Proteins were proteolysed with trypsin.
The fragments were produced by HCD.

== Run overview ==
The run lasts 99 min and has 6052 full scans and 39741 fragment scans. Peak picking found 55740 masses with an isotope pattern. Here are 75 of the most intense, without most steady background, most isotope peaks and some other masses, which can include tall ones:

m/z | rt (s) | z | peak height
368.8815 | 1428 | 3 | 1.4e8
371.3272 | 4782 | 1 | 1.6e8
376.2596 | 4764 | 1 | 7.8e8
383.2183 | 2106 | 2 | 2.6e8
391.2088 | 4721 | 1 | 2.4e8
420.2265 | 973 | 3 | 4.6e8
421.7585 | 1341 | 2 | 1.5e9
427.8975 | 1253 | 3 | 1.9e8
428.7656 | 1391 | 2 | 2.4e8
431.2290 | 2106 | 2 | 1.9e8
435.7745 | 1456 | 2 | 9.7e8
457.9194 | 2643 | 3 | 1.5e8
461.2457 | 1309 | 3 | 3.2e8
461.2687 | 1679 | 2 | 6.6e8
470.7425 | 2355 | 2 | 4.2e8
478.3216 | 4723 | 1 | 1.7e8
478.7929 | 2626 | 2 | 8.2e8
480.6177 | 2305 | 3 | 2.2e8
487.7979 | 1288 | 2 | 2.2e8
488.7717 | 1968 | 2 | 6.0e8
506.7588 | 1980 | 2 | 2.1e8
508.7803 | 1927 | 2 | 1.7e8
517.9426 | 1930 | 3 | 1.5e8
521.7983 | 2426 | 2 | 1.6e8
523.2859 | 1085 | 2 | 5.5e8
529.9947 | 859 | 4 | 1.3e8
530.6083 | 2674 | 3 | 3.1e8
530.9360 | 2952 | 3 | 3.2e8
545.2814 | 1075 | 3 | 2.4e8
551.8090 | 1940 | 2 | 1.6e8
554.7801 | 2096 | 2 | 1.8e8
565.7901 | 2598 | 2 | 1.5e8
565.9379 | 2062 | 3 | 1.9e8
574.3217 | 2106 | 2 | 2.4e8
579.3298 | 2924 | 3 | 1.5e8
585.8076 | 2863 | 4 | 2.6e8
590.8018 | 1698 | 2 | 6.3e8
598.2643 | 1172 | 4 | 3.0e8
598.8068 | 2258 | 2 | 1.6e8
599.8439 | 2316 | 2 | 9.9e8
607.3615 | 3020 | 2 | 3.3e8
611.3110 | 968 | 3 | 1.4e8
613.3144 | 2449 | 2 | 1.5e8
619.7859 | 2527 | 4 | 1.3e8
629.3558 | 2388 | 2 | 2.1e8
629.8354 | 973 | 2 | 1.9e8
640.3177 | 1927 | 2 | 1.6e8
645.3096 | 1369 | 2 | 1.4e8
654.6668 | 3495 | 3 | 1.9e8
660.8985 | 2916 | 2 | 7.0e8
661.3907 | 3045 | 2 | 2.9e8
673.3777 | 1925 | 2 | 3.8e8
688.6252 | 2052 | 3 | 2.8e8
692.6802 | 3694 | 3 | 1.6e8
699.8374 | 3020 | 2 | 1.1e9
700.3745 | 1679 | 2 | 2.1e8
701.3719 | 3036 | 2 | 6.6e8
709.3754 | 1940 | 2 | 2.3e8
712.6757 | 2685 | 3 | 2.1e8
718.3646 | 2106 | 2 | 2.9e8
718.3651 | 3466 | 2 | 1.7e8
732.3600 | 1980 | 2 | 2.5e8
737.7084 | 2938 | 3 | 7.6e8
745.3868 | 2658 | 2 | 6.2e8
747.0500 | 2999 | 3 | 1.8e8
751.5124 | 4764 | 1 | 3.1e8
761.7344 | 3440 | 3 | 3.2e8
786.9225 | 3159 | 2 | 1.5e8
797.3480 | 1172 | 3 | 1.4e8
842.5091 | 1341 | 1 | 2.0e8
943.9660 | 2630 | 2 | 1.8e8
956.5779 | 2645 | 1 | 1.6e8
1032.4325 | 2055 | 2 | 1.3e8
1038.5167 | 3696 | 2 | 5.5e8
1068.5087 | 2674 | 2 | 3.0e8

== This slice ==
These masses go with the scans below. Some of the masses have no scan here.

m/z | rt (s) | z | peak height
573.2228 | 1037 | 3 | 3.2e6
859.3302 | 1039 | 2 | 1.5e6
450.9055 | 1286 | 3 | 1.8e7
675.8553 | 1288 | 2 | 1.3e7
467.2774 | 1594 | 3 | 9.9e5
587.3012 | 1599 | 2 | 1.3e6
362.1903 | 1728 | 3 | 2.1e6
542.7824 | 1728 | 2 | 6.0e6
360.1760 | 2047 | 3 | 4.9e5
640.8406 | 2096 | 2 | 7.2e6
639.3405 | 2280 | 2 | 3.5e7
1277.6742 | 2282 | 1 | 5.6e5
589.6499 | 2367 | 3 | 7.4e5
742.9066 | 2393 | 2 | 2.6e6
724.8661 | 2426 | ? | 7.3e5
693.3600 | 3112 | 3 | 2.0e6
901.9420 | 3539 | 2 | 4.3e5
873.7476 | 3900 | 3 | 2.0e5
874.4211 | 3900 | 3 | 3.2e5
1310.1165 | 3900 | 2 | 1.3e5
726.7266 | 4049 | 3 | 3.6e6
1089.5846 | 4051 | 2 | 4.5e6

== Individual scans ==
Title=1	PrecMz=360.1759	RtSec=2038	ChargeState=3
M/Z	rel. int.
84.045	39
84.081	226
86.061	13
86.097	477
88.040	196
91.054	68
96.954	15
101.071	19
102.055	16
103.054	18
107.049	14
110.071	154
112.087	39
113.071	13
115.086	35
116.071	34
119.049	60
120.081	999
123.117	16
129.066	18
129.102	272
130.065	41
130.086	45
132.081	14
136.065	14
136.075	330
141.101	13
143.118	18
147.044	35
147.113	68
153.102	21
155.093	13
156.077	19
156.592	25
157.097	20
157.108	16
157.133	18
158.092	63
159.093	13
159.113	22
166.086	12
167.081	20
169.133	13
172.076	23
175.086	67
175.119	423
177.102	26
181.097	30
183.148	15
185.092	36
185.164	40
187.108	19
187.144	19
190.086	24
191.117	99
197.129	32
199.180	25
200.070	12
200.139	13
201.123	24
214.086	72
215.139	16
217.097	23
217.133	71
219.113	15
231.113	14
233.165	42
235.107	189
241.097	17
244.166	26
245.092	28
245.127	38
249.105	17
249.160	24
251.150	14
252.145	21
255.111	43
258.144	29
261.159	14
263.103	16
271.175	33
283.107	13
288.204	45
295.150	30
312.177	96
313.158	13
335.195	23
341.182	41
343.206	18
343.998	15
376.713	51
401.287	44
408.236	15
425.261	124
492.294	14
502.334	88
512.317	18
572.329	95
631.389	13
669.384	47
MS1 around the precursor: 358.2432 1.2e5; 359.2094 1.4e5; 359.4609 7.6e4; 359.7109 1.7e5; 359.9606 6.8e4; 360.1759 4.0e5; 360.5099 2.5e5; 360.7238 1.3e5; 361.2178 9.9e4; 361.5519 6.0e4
Call: DFM[Oxidation]PFLHR - confident, 99%
Marked peaks: 175.119 -> y1 +R, 312.177 -> y2 +H, 156.592 -> y2^2, 425.261 -> y3 +L, 572.329 -> y4 +F, 669.384 -> y5 +P, 335.195 -> y5^2, 263.103 -> b2 +DF, 157.108 -> y1-18, 158.092 -> y1-17, 295.150 -> y2-17, 408.236 -> y3-17, 245.092 -> b2-18, 88.040 -> a1, 235.107 -> a2, 217.133 -> internal PF-28, 233.165 -> internal FL-28, 245.127 -> internal PF, 251.150 -> internal LH, 261.159 -> internal FL, 86.097 -> imm L/I, 110.071 -> imm H, 112.087 -> imm R-17, 120.081 -> imm F

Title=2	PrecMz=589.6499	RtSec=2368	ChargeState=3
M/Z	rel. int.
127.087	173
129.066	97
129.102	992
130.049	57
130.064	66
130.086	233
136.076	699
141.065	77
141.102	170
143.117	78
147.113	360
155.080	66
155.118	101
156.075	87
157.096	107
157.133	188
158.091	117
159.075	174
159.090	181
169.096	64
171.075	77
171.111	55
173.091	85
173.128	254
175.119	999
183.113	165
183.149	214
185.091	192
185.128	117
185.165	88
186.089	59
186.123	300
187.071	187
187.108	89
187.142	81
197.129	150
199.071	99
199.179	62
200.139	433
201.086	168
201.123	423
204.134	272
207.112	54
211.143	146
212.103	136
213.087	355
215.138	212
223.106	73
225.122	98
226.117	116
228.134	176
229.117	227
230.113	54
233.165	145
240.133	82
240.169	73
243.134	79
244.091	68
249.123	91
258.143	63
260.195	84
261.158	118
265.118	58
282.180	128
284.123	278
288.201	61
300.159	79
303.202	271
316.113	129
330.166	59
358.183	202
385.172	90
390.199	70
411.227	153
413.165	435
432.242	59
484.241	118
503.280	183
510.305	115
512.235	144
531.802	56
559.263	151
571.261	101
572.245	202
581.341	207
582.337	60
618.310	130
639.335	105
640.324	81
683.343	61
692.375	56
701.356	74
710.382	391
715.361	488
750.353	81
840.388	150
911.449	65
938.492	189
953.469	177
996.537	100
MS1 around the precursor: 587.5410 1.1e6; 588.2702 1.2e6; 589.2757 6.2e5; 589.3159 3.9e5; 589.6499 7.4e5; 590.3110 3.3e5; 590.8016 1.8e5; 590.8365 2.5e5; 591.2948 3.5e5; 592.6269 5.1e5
Call: GGGKPLAEIDLPDAEVGK with an M+1 precursor - confident, 99%
Marked peaks: 147.113 -> y1 +K, 204.134 -> y2 +G, 303.202 -> y3 +V, 432.242 -> y4 +E, 503.280 -> y5 +A, 618.310 -> y6 +D, 715.361 -> y7 +P, 358.183 -> y7^2, 510.305 -> b6, 581.341 -> b7 +A, 710.382 -> b8 +E, 938.492 -> b10 +ID, 129.102 -> y1-18, 130.086 -> y1-17, 186.123 -> y2-18, 187.108 -> y2-17, 692.375 -> b8-18

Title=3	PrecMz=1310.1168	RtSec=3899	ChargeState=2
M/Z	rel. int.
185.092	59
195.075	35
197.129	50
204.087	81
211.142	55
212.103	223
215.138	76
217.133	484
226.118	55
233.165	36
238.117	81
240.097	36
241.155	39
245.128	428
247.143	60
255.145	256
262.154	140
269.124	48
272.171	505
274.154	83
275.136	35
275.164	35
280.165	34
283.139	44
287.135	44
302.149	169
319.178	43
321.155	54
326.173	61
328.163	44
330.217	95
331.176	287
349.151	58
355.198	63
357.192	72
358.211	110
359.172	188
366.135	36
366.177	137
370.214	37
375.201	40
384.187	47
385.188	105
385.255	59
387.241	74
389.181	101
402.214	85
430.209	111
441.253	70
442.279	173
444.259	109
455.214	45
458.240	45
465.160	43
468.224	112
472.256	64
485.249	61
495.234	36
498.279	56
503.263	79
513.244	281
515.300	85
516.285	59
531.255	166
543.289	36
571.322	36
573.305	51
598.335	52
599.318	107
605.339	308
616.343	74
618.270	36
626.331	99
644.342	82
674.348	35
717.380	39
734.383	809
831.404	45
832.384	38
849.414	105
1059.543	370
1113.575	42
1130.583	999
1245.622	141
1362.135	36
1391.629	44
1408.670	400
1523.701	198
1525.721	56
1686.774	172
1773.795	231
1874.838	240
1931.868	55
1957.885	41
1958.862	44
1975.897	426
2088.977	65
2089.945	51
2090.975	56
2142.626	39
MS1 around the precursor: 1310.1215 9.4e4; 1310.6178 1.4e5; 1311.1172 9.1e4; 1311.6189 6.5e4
Call: TAGGPFITTSYDYDAPIDEYGLPR - confident, 99%
Marked peaks: 272.171 -> y2 +PR, 385.255 -> y3 +L, 442.279 -> y4 +G, 605.339 -> y5 +Y, 734.383 -> y6 +E, 849.414 -> y7 +D, 1059.543 -> y9 +PI, 1130.583 -> y10 +A, 1245.622 -> y11 +D, 1408.670 -> y12 +Y, 1523.701 -> y13 +D, 1686.774 -> y14 +Y, 1773.795 -> y15 +S, 1874.838 -> y16 +T, 1975.897 -> y17 +T, 2088.977 -> y18 +I, 287.135 -> b4, 384.187 -> b5 +P, 531.255 -> b6 +F, 644.342 -> b7 +I, 255.145 -> y2-17, 831.404 -> y7-18, 832.384 -> y7-17, 1391.629 -> y12-17, 1957.885 -> y17-18, 1958.862 -> y17-17, 212.103 -> b3-18, 269.124 -> b4-18, 366.177 -> b5-18, 513.244 -> b6-18, 626.331 -> b7-18, 503.263 -> a6, 616.343 -> a7, 197.129 -> internal IT-18, 211.142 -> internal PI, 215.138 -> internal IT, 217.133 -> internal PF-28, 245.128 -> internal PF, 283.139 -> internal AGGP, 302.149 -> internal GPF, 326.173 -> internal PID, 358.211 -> internal PFI, 359.172 -> internal GGPF, 455.214 -> internal PIDE, 465.160 -> internal DYDA

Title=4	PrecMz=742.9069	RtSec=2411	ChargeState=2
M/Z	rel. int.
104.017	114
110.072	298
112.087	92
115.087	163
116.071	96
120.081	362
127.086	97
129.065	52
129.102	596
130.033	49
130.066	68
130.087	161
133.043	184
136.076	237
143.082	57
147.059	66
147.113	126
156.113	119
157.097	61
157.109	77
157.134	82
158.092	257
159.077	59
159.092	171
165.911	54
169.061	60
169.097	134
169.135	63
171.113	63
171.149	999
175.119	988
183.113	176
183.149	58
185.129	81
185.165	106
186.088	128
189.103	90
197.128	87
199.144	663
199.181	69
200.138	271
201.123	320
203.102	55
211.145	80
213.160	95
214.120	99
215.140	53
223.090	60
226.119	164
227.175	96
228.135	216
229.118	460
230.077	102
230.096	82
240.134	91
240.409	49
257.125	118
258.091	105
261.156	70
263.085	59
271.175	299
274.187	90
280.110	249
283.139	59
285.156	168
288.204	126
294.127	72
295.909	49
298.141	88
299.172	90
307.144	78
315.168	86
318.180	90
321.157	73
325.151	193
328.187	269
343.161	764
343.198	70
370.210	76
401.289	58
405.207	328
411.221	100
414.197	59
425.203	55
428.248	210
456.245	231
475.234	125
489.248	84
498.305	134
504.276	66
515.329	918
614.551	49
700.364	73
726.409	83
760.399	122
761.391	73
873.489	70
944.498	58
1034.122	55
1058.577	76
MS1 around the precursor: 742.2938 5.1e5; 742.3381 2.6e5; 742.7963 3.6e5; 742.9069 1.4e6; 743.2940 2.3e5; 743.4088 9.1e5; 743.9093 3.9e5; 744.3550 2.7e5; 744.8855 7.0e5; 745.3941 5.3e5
Call: VVEVNALANAVSGNK - confident, 99%
Marked peaks: 147.113 -> y1 +K, 261.156 -> y2 +N, 318.180 -> y3 +G, 405.207 -> y4 +S, 504.276 -> y5 +V, 760.399 -> y8 +ANA, 873.489 -> y9 +L, 944.498 -> y10 +A, 1058.577 -> y11 +N, 199.144 -> b2 +VV, 328.187 -> b3 +E, 129.102 -> y1-18, 130.087 -> y1-17, 171.149 -> a2

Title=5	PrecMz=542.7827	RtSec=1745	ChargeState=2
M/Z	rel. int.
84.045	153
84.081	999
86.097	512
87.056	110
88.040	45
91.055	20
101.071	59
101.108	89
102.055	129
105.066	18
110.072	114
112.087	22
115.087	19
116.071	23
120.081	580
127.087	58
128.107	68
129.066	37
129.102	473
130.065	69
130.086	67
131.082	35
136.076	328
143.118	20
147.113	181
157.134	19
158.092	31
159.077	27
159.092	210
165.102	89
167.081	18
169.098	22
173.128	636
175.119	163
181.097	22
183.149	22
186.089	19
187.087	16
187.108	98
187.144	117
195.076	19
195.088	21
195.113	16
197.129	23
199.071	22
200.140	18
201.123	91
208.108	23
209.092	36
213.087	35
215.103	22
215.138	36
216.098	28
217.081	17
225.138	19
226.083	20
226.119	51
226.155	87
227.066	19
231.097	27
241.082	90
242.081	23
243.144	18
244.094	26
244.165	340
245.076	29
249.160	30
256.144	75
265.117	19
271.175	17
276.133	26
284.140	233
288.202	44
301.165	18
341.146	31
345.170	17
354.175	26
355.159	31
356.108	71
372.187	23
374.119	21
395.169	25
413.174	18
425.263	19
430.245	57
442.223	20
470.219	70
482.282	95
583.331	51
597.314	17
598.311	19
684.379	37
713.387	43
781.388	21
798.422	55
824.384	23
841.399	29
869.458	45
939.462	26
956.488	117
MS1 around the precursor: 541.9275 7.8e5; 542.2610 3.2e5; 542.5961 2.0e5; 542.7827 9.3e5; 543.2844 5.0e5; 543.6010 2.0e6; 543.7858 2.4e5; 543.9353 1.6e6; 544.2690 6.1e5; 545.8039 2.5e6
Call: KNEPWWPK - confident, 98%
Marked peaks: 147.113 -> y1 +K, 244.165 -> y2 +P, 430.245 -> y3 +W, 243.144 -> b2 +KN, 372.187 -> b3 +E, 841.399 -> b6 +PWW, 129.102 -> y1-18, 130.086 -> y1-17, 226.155 -> y2-18, 598.311 -> y4-18, 470.219 -> y7-17^2, 226.119 -> b2-17, 354.175 -> b3-18, 355.159 -> b3-17, 101.108 -> a1, 84.045 -> imm E-18, 84.081 -> imm K-17, 87.056 -> imm N, 102.055 -> imm E, 159.092 -> imm W
Likely interfering peptide: SIEEDVSANTTGHLR [z=3] - 175.119 -> y1, 201.123 -> b2, 288.202 -> y2, 425.263 -> y3, 482.282 -> y4, 583.331 -> y5, 684.379 -> y6, 798.422 -> y7, 869.458 -> y8, 956.488 -> y9

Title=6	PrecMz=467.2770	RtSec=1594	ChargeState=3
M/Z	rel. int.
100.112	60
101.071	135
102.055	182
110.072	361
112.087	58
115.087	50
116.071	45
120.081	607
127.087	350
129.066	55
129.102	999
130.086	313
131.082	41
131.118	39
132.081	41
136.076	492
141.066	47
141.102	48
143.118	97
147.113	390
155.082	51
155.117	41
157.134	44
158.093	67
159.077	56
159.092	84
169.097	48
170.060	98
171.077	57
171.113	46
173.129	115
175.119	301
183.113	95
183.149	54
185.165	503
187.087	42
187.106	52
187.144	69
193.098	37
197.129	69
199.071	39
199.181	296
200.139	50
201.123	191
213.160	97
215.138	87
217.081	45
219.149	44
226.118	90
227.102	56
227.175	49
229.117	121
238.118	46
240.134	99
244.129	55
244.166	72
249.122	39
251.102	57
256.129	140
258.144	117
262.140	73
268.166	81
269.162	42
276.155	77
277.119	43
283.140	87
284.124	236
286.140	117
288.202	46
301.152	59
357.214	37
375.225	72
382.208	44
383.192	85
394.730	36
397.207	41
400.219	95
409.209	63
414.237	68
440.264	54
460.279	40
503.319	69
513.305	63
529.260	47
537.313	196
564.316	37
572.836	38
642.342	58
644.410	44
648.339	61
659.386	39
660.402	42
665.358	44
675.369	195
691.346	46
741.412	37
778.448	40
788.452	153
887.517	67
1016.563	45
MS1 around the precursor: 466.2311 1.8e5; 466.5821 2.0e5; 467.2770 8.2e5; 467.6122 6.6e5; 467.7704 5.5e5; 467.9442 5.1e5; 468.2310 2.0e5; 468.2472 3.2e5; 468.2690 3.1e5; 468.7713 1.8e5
Call: VIK[Carbamidomethyl]DVLGDKVEK - possible, 60% / VIKD[Carbamidomethyl]VLGDKVEK - unlikely, 10% / [Carbamidomethyl]-VIKDVLGDKVEK - unlikely, 5%
The doubt is over which residue is modified.
Marked peaks (first sequence): 147.113 -> y1 +K, 276.155 -> y2 +E, 375.225 -> y3 +V, 503.319 -> y4 +K, 675.369 -> y6 +GD, 788.452 -> y7 +L, 394.730 -> y7^2, 887.517 -> y8 +V, 213.160 -> b2 +VI, 513.305 -> b4 +K[Carbamidomethyl]D, 129.102 -> y1-18, 130.086 -> y1-17, 258.144 -> y2-18, 357.214 -> y3-18, 185.165 -> a2, 286.140 -> internal LGD, 301.152 -> internal GDK, 400.219 -> internal K[Carbamidomethyl]DV, 414.237 -> internal IK[Carbamidomethyl]D, 102.055 -> imm E

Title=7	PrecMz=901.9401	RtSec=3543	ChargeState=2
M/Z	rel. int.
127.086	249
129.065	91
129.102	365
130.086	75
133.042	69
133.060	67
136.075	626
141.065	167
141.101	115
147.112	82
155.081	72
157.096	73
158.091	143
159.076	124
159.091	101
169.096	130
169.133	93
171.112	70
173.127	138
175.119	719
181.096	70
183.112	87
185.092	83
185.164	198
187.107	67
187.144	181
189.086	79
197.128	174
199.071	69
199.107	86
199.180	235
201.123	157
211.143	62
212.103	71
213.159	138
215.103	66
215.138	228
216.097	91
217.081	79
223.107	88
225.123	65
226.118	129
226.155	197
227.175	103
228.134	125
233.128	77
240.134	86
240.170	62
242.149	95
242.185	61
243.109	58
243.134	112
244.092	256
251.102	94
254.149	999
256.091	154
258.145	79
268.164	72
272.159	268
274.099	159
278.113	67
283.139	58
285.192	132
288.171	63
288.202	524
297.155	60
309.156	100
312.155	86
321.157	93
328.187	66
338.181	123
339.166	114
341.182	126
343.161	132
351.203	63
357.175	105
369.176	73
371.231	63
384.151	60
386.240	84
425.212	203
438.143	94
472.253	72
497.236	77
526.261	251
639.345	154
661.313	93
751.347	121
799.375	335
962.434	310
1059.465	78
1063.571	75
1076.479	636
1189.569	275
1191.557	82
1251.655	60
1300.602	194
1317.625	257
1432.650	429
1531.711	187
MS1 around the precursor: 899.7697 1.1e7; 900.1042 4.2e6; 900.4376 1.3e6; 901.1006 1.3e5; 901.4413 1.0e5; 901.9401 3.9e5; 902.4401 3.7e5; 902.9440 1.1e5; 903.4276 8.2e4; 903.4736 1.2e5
Call: GTIVDQLNYC[Carbamidomethyl]ITSYR - confident, 99%
Marked peaks: 175.119 -> y1 +R, 338.181 -> y2 +Y, 425.212 -> y3 +S, 526.261 -> y4 +T, 639.345 -> y5 +I, 799.375 -> y6 +C[Carbamidomethyl], 962.434 -> y7 +Y, 1076.479 -> y8 +N, 1189.569 -> y9 +L, 1317.625 -> y10 +Q, 1432.650 -> y11 +D, 1531.711 -> y12 +V, 159.076 -> b2 +GT, 272.159 -> b3 +I, 371.231 -> b4 +V, 158.091 -> y1-17, 321.157 -> y2-17, 1059.465 -> y8-17, 1300.602 -> y10-17, 141.065 -> b2-18, 254.149 -> b3-18, 185.164 -> internal IV-28, 187.107 -> internal VD-28, 187.144 -> internal TI-28, 189.086 -> internal TS, 197.128 -> internal TI-18, 213.159 -> internal IV, 215.103 -> internal VD, 215.138 -> internal TI, 216.097 -> internal DQ-28, 223.107 -> internal SY-28, 228.134 -> internal LN, 242.149 -> internal QL, 244.092 -> internal DQ, 251.102 -> internal SY, 278.113 -> internal NY, 328.187 -> internal IVD, 343.161 -> internal VDQ, 357.175 -> internal DQL, 438.143 -> internal NYC[Carbamidomethyl], 133.042 -> imm C(cam), 136.075 -> imm Y

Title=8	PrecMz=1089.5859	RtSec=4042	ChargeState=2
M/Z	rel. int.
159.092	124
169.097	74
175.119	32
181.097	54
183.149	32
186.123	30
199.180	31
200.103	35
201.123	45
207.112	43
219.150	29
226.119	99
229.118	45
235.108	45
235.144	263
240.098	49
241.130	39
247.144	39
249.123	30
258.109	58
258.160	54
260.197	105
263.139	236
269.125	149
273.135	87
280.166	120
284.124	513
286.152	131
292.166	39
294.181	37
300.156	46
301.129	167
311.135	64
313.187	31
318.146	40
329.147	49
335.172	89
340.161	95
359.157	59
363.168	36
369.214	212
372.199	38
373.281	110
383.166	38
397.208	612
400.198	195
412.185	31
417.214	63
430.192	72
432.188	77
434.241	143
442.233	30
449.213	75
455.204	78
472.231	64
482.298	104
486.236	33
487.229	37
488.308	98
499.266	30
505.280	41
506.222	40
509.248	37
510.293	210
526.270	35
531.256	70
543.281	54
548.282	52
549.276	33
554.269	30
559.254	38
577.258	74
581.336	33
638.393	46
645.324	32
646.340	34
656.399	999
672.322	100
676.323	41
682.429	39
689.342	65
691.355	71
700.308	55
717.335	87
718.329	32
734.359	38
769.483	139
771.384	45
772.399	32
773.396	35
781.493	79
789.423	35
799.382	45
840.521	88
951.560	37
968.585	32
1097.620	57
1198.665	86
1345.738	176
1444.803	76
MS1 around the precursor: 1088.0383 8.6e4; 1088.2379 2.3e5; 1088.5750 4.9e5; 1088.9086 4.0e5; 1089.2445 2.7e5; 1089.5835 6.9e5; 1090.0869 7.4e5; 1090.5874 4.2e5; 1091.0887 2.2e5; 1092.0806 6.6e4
Call: VYK[Carbamyl]NWVFTEQALPADLIK - probable, 90%
Marked peaks: 260.197 -> y2 +IK, 373.281 -> y3 +L, 488.308 -> y4 +D, 656.399 -> y6 +PA, 769.483 -> y7 +L, 840.521 -> y8 +A, 968.585 -> y9 +Q, 1097.620 -> y10 +E, 1198.665 -> y11 +T, 1345.738 -> y12 +F, 1444.803 -> y13 +V, 263.139 -> b2 +VY, 434.241 -> b3 +K[Carbamyl], 548.282 -> b4 +N, 734.359 -> b5 +W, 638.393 -> y6-18, 951.560 -> y9-17, 417.214 -> b3-17, 531.256 -> b4-17, 717.335 -> b5-17, 235.144 -> a2, 284.124 -> internal PAD, 300.156 -> internal ADL, 311.135 -> internal EQA-18, 313.187 -> internal QAL, 329.147 -> internal EQA, 359.157 -> internal TEQ, 397.208 -> internal LPAD, 400.198 -> internal NWV, 430.192 -> internal TEQA, 442.233 -> internal EQAL, 449.213 -> internal YK[Carbamyl]N, 472.231 -> internal K[Carbamyl]NW, 506.222 -> internal FTEQ, 510.293 -> internal PADLI, 159.092 -> imm W

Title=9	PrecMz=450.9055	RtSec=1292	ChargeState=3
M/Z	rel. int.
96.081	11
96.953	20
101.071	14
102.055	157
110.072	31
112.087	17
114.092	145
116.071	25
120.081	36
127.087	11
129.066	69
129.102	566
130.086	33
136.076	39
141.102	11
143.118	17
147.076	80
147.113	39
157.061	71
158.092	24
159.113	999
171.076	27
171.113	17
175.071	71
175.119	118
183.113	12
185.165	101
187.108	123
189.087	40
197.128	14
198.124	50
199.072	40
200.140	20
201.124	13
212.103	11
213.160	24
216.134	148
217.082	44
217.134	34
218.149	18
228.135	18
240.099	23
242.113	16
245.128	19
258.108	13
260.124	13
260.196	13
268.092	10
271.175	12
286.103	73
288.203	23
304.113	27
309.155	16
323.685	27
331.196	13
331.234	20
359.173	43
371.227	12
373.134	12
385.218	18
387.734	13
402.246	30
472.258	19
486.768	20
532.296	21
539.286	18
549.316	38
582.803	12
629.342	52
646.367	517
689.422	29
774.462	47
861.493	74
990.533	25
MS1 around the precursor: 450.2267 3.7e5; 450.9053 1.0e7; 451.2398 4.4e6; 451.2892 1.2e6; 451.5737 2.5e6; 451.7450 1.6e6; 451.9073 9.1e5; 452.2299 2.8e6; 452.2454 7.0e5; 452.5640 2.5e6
Call: SVSSESKPFNLR - confident, 99%
Marked peaks: 175.119 -> y1 +R, 288.203 -> y2 +L, 402.246 -> y3 +N, 549.316 -> y4 +F, 646.367 -> y5 +P, 323.685 -> y5^2, 774.462 -> y6 +K, 387.734 -> y6^2, 861.493 -> y7 +S, 990.533 -> y8 +E, 539.286 -> y9^2 +S, 582.803 -> y10^2 +S, 187.108 -> b2 +SV, 158.092 -> y1-17, 271.175 -> y2-17, 385.218 -> y3-17, 629.342 -> y5-17, 486.768 -> y8-18^2, 159.113 -> a2, 147.076 -> internal SS-28, 157.061 -> internal SS-18, 175.071 -> internal SS, 189.087 -> internal SE-28, 198.124 -> internal SK-18, 199.072 -> internal SE-18, 200.140 -> internal NL-28, 216.134 -> internal SK, 217.082 -> internal SE, 217.134 -> internal PF-28, 228.135 -> internal NL, 245.128 -> internal PF, 286.103 -> internal SSE-18, 304.113 -> internal SSE, 359.173 -> internal PFN, 472.258 -> internal PFNL, 102.055 -> imm E, 112.087 -> imm R-17, 120.081 -> imm F

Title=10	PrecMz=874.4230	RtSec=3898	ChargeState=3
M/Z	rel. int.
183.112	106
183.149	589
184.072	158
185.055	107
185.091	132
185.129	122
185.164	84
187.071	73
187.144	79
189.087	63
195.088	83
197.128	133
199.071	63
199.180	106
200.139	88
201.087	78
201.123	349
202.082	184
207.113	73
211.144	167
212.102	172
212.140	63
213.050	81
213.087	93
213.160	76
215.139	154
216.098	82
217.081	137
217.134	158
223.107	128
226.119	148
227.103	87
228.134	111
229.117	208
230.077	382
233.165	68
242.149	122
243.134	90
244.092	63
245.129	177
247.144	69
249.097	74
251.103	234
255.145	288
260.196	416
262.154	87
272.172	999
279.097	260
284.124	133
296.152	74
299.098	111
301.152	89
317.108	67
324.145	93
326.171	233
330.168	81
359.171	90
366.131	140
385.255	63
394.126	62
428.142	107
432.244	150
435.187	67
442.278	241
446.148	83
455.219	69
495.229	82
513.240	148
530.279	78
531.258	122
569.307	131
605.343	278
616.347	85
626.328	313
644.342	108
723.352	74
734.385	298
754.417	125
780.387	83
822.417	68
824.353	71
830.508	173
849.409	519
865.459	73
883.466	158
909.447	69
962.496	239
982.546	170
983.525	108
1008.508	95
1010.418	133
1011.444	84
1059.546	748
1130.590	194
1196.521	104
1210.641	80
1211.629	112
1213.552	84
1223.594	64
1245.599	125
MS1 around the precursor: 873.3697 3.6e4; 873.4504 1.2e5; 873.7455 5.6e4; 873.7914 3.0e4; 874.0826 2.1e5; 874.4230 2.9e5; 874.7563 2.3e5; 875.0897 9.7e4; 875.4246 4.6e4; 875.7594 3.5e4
Call: TAGGPFITTSYDYDAPIDEYGLPR with an M+2 precursor - probable, 90%
Marked peaks: 272.172 -> y2 +PR, 385.255 -> y3 +L, 442.278 -> y4 +G, 605.343 -> y5 +Y, 734.385 -> y6 +E, 849.409 -> y7 +D, 962.496 -> y8 +I, 1059.546 -> y9 +P, 530.279 -> y9^2, 1130.590 -> y10 +A, 1245.599 -> y11 +D, 531.258 -> b6, 644.342 -> b7 +I, 255.145 -> y2-17, 212.102 -> b3-18, 513.240 -> b6-18, 626.328 -> b7-18, 616.347 -> a7, 284.124 -> internal DAP, 326.171 -> internal PID, 359.171 -> internal GGPF, 366.131 -> internal SYD, 394.126 -> internal DYD

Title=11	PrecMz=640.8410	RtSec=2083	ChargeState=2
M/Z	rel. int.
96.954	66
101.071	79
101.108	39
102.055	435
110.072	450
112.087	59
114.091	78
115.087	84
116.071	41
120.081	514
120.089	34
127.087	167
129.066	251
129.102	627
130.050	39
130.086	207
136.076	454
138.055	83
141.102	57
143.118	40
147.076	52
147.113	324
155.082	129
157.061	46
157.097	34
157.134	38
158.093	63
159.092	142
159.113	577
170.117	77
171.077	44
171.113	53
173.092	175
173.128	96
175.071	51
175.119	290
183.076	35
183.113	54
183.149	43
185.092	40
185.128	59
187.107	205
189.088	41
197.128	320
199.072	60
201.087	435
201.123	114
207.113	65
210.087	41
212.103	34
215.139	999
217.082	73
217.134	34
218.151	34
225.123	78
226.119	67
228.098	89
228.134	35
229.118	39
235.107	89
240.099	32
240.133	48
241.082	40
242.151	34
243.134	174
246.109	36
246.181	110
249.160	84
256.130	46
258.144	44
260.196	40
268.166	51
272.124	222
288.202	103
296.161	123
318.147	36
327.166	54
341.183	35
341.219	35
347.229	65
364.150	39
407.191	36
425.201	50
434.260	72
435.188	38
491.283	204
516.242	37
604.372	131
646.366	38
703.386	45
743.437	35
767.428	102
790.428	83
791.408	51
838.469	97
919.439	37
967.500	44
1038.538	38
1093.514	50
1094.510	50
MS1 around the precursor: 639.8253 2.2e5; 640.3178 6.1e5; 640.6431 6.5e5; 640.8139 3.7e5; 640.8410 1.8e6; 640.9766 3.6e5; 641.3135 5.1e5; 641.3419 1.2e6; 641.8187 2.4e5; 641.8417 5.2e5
Call: EIAEAYLGSTVK - probable, 85%
Marked peaks: 147.113 -> y1 +K, 246.181 -> y2 +V, 347.229 -> y3 +T, 434.260 -> y4 +S, 491.283 -> y5 +G, 604.372 -> y6 +L, 767.428 -> y7 +Y, 838.469 -> y8 +A, 967.500 -> y9 +E, 1038.538 -> y10 +A, 243.134 -> b2 +EI, 129.102 -> y1-18, 130.086 -> y1-17, 225.123 -> b2-18, 296.161 -> b3-18, 425.201 -> b4-18, 102.055 -> a1, 215.139 -> a2, 228.098 -> internal GST-18, 240.133 -> internal LGS-18, 246.109 -> internal GST, 258.144 -> internal LGS, 272.124 -> internal AEA, 364.150 -> internal EAY, 435.188 -> internal AEAY, 101.108 -> imm K, 136.076 -> imm Y

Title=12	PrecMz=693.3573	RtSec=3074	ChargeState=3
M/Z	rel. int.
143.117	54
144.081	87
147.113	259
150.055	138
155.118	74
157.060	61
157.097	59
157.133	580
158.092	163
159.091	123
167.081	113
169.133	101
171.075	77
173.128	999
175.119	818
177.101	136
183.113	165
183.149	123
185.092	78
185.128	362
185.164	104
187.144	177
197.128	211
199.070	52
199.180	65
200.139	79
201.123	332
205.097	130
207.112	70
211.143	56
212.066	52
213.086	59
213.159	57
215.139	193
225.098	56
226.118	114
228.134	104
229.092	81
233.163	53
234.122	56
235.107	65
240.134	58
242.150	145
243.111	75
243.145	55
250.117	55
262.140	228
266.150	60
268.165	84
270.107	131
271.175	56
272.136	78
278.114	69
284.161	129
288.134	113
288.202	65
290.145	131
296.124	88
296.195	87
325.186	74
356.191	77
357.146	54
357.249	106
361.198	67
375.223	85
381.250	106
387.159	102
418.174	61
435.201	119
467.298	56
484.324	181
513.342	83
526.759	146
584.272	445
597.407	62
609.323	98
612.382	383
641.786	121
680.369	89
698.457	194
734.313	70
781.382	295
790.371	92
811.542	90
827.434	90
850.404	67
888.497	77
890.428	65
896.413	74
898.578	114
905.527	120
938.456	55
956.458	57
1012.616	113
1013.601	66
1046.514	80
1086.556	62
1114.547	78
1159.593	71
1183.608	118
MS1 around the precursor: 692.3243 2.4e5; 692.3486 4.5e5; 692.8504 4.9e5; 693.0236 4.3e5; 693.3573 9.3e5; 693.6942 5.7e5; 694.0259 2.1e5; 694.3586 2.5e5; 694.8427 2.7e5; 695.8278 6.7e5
Call: no confident match

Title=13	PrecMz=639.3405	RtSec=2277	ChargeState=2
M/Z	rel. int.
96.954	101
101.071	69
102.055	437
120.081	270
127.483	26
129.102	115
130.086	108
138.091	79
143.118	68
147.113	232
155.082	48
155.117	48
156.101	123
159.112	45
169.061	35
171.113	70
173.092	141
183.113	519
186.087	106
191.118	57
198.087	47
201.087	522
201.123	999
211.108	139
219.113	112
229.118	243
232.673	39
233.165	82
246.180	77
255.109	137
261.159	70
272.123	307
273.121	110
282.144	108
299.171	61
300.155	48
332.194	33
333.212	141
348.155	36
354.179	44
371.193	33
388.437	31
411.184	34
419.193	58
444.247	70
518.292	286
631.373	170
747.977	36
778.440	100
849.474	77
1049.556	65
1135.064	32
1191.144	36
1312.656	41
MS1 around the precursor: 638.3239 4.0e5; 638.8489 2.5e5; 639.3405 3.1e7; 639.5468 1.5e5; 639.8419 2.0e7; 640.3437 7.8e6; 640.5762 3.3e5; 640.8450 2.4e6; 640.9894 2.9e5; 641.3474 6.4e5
Call: EVAEAFLGQSVK - confident, 99%
Marked peaks: 147.113 -> y1 +K, 246.180 -> y2 +V, 333.212 -> y3 +S, 518.292 -> y5 +GQ, 631.373 -> y6 +L, 778.440 -> y7 +F, 849.474 -> y8 +A, 1049.556 -> y10 +AE, 229.118 -> b2 +EV, 300.155 -> b3 +A, 129.102 -> y1-18, 130.086 -> y1-17, 444.247 -> y4-17, 211.108 -> b2-18, 282.144 -> b3-18, 411.184 -> b4-18, 102.055 -> a1, 201.123 -> a2, 143.118 -> internal VA-28, 171.113 -> internal VA, 173.092 -> internal AE-28, 186.087 -> internal GQ, 191.118 -> internal AF-28, 201.087 -> internal AE, 219.113 -> internal AF, 233.165 -> internal FL-28, 255.109 -> internal GQS-18, 261.159 -> internal FL, 272.123 -> internal AEA, 273.121 -> internal GQS, 299.171 -> internal LGQ, 332.194 -> internal AFL, 348.155 -> internal EAF, 371.193 -> internal VAEA, 419.193 -> internal AEAF, 101.071 -> imm Q, 120.081 -> imm F

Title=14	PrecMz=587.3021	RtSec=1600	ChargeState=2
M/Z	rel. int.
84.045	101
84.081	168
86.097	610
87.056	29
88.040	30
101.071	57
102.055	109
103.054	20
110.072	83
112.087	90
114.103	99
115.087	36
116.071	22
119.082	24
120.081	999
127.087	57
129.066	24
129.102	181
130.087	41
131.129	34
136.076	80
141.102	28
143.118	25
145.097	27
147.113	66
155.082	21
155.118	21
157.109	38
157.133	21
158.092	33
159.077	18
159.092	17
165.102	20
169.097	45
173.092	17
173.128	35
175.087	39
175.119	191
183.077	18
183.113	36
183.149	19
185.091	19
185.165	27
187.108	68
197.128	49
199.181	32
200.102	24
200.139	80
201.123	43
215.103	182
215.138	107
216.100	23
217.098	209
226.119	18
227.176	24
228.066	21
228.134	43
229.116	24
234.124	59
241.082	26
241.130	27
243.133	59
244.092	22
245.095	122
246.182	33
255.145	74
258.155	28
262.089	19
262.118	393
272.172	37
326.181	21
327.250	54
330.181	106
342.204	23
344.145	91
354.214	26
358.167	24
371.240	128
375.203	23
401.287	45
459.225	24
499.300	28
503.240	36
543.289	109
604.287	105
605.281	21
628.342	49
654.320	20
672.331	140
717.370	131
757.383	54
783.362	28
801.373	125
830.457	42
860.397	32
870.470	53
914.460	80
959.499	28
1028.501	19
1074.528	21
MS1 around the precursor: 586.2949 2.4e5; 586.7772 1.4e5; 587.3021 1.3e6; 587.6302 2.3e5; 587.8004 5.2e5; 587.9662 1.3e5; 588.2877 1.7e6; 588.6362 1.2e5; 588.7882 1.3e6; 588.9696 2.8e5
Call: VDEIITC[Carbamidomethyl]APR - confident, 99%
Marked peaks: 175.119 -> y1 +R, 272.172 -> y2 +P, 503.240 -> y4 +C[Carbamidomethyl]A, 604.287 -> y5 +T, 717.370 -> y6 +I, 830.457 -> y7 +I, 959.499 -> y8 +E, 1074.528 -> y9 +D, 215.103 -> b2 +VD, 344.145 -> b3 +E, 157.109 -> y1-18, 158.092 -> y1-17, 255.145 -> y2-17, 326.181 -> y3-17, 187.108 -> a2, 84.045 -> imm E-18, 86.097 -> imm L/I, 88.040 -> imm D, 102.055 -> imm E, 112.087 -> imm R-17

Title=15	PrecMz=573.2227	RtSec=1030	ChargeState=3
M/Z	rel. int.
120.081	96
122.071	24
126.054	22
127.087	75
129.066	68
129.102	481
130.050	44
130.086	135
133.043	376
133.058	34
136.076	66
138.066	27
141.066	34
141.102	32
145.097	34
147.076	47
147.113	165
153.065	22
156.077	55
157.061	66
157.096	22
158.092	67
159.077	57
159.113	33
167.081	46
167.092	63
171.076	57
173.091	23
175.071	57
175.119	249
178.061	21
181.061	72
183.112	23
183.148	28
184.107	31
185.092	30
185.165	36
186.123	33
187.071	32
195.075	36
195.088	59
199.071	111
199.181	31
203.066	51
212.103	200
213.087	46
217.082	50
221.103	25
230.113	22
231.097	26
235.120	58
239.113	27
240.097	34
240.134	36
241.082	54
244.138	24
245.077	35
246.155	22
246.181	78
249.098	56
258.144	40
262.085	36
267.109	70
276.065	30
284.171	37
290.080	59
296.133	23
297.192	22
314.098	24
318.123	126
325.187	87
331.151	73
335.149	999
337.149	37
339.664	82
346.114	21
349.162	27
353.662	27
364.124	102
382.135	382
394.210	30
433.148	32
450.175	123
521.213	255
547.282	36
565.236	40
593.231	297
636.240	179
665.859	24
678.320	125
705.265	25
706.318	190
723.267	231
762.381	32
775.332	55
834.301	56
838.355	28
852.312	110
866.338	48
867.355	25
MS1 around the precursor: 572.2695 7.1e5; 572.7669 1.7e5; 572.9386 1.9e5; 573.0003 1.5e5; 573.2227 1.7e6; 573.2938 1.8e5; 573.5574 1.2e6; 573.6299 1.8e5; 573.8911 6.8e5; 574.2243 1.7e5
Call: DEHPNLC[Carbamidomethyl]ESDADC[Carbamidomethyl]R - confident, 99%
Marked peaks: 175.119 -> y1 +R, 335.149 -> y2 +C[Carbamidomethyl], 450.175 -> y3 +D, 521.213 -> y4 +A, 636.240 -> y5 +D, 723.267 -> y6 +S, 852.312 -> y7 +E, 245.077 -> b2 +DE, 382.135 -> b3 +H, 240.097 -> b4^2 +P, 593.231 -> b5 +N, 706.318 -> b6 +L, 353.662 -> b6^2, 866.338 -> b7 +C[Carbamidomethyl], 158.092 -> y1-17, 318.123 -> y2-17, 433.148 -> y3-17, 705.265 -> y6-18, 834.301 -> y7-18, 364.124 -> b3-18, 217.082 -> a2, 565.236 -> a5, 678.320 -> a6, 838.355 -> a7, 159.077 -> internal DA-28, 175.071 -> internal SD-28, 184.107 -> internal PN-28, 187.071 -> internal DA, 203.066 -> internal SD, 212.103 -> internal PN, 235.120 -> internal HP, 239.113 -> internal EH-28, 249.098 -> internal EH-18, 262.085 -> internal C[Carbamidomethyl]E-28, 267.109 -> internal EH, 276.065 -> internal DC[Carbamidomethyl], 290.080 -> internal C[Carbamidomethyl]E, 325.187 -> internal PNL, 349.162 -> internal HPN, 133.043 -> imm C(cam)

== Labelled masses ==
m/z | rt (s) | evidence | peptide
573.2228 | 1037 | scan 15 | DEHPNLC[Carbamidomethyl]ESDADC[Carbamidomethyl]R
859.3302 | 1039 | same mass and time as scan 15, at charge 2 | DEHPNLC[Carbamidomethyl]ESDADC[Carbamidomethyl]R
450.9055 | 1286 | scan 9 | SVSSESKPFNLR
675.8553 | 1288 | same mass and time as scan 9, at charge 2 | SVSSESKPFNLR
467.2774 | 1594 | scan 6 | VIK[Carbamidomethyl]DVLGDKVEK (uncertain)
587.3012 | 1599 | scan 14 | VDEIITC[Carbamidomethyl]APR
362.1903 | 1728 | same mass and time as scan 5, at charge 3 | KNEPWWPK
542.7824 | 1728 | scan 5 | KNEPWWPK
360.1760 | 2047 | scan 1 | DFM[Oxidation]PFLHR
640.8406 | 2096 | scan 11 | EIAEAYLGSTVK
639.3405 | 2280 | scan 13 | EVAEAFLGQSVK
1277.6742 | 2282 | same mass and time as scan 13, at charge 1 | EVAEAFLGQSVK
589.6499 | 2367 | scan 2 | GGGKPLAEIDLPDAEVGK with an M+1 precursor
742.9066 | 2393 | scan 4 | VVEVNALANAVSGNK
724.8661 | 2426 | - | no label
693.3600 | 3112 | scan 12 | no label
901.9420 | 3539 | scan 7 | GTIVDQLNYC[Carbamidomethyl]ITSYR
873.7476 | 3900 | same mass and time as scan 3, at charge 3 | TAGGPFITTSYDYDAPIDEYGLPR
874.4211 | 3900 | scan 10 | TAGGPFITTSYDYDAPIDEYGLPR with an M+2 precursor
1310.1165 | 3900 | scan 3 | TAGGPFITTSYDYDAPIDEYGLPR
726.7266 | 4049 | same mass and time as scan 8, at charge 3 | VYK[Carbamyl]NWVFTEQALPADLIK
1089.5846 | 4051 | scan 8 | VYK[Carbamyl]NWVFTEQALPADLIK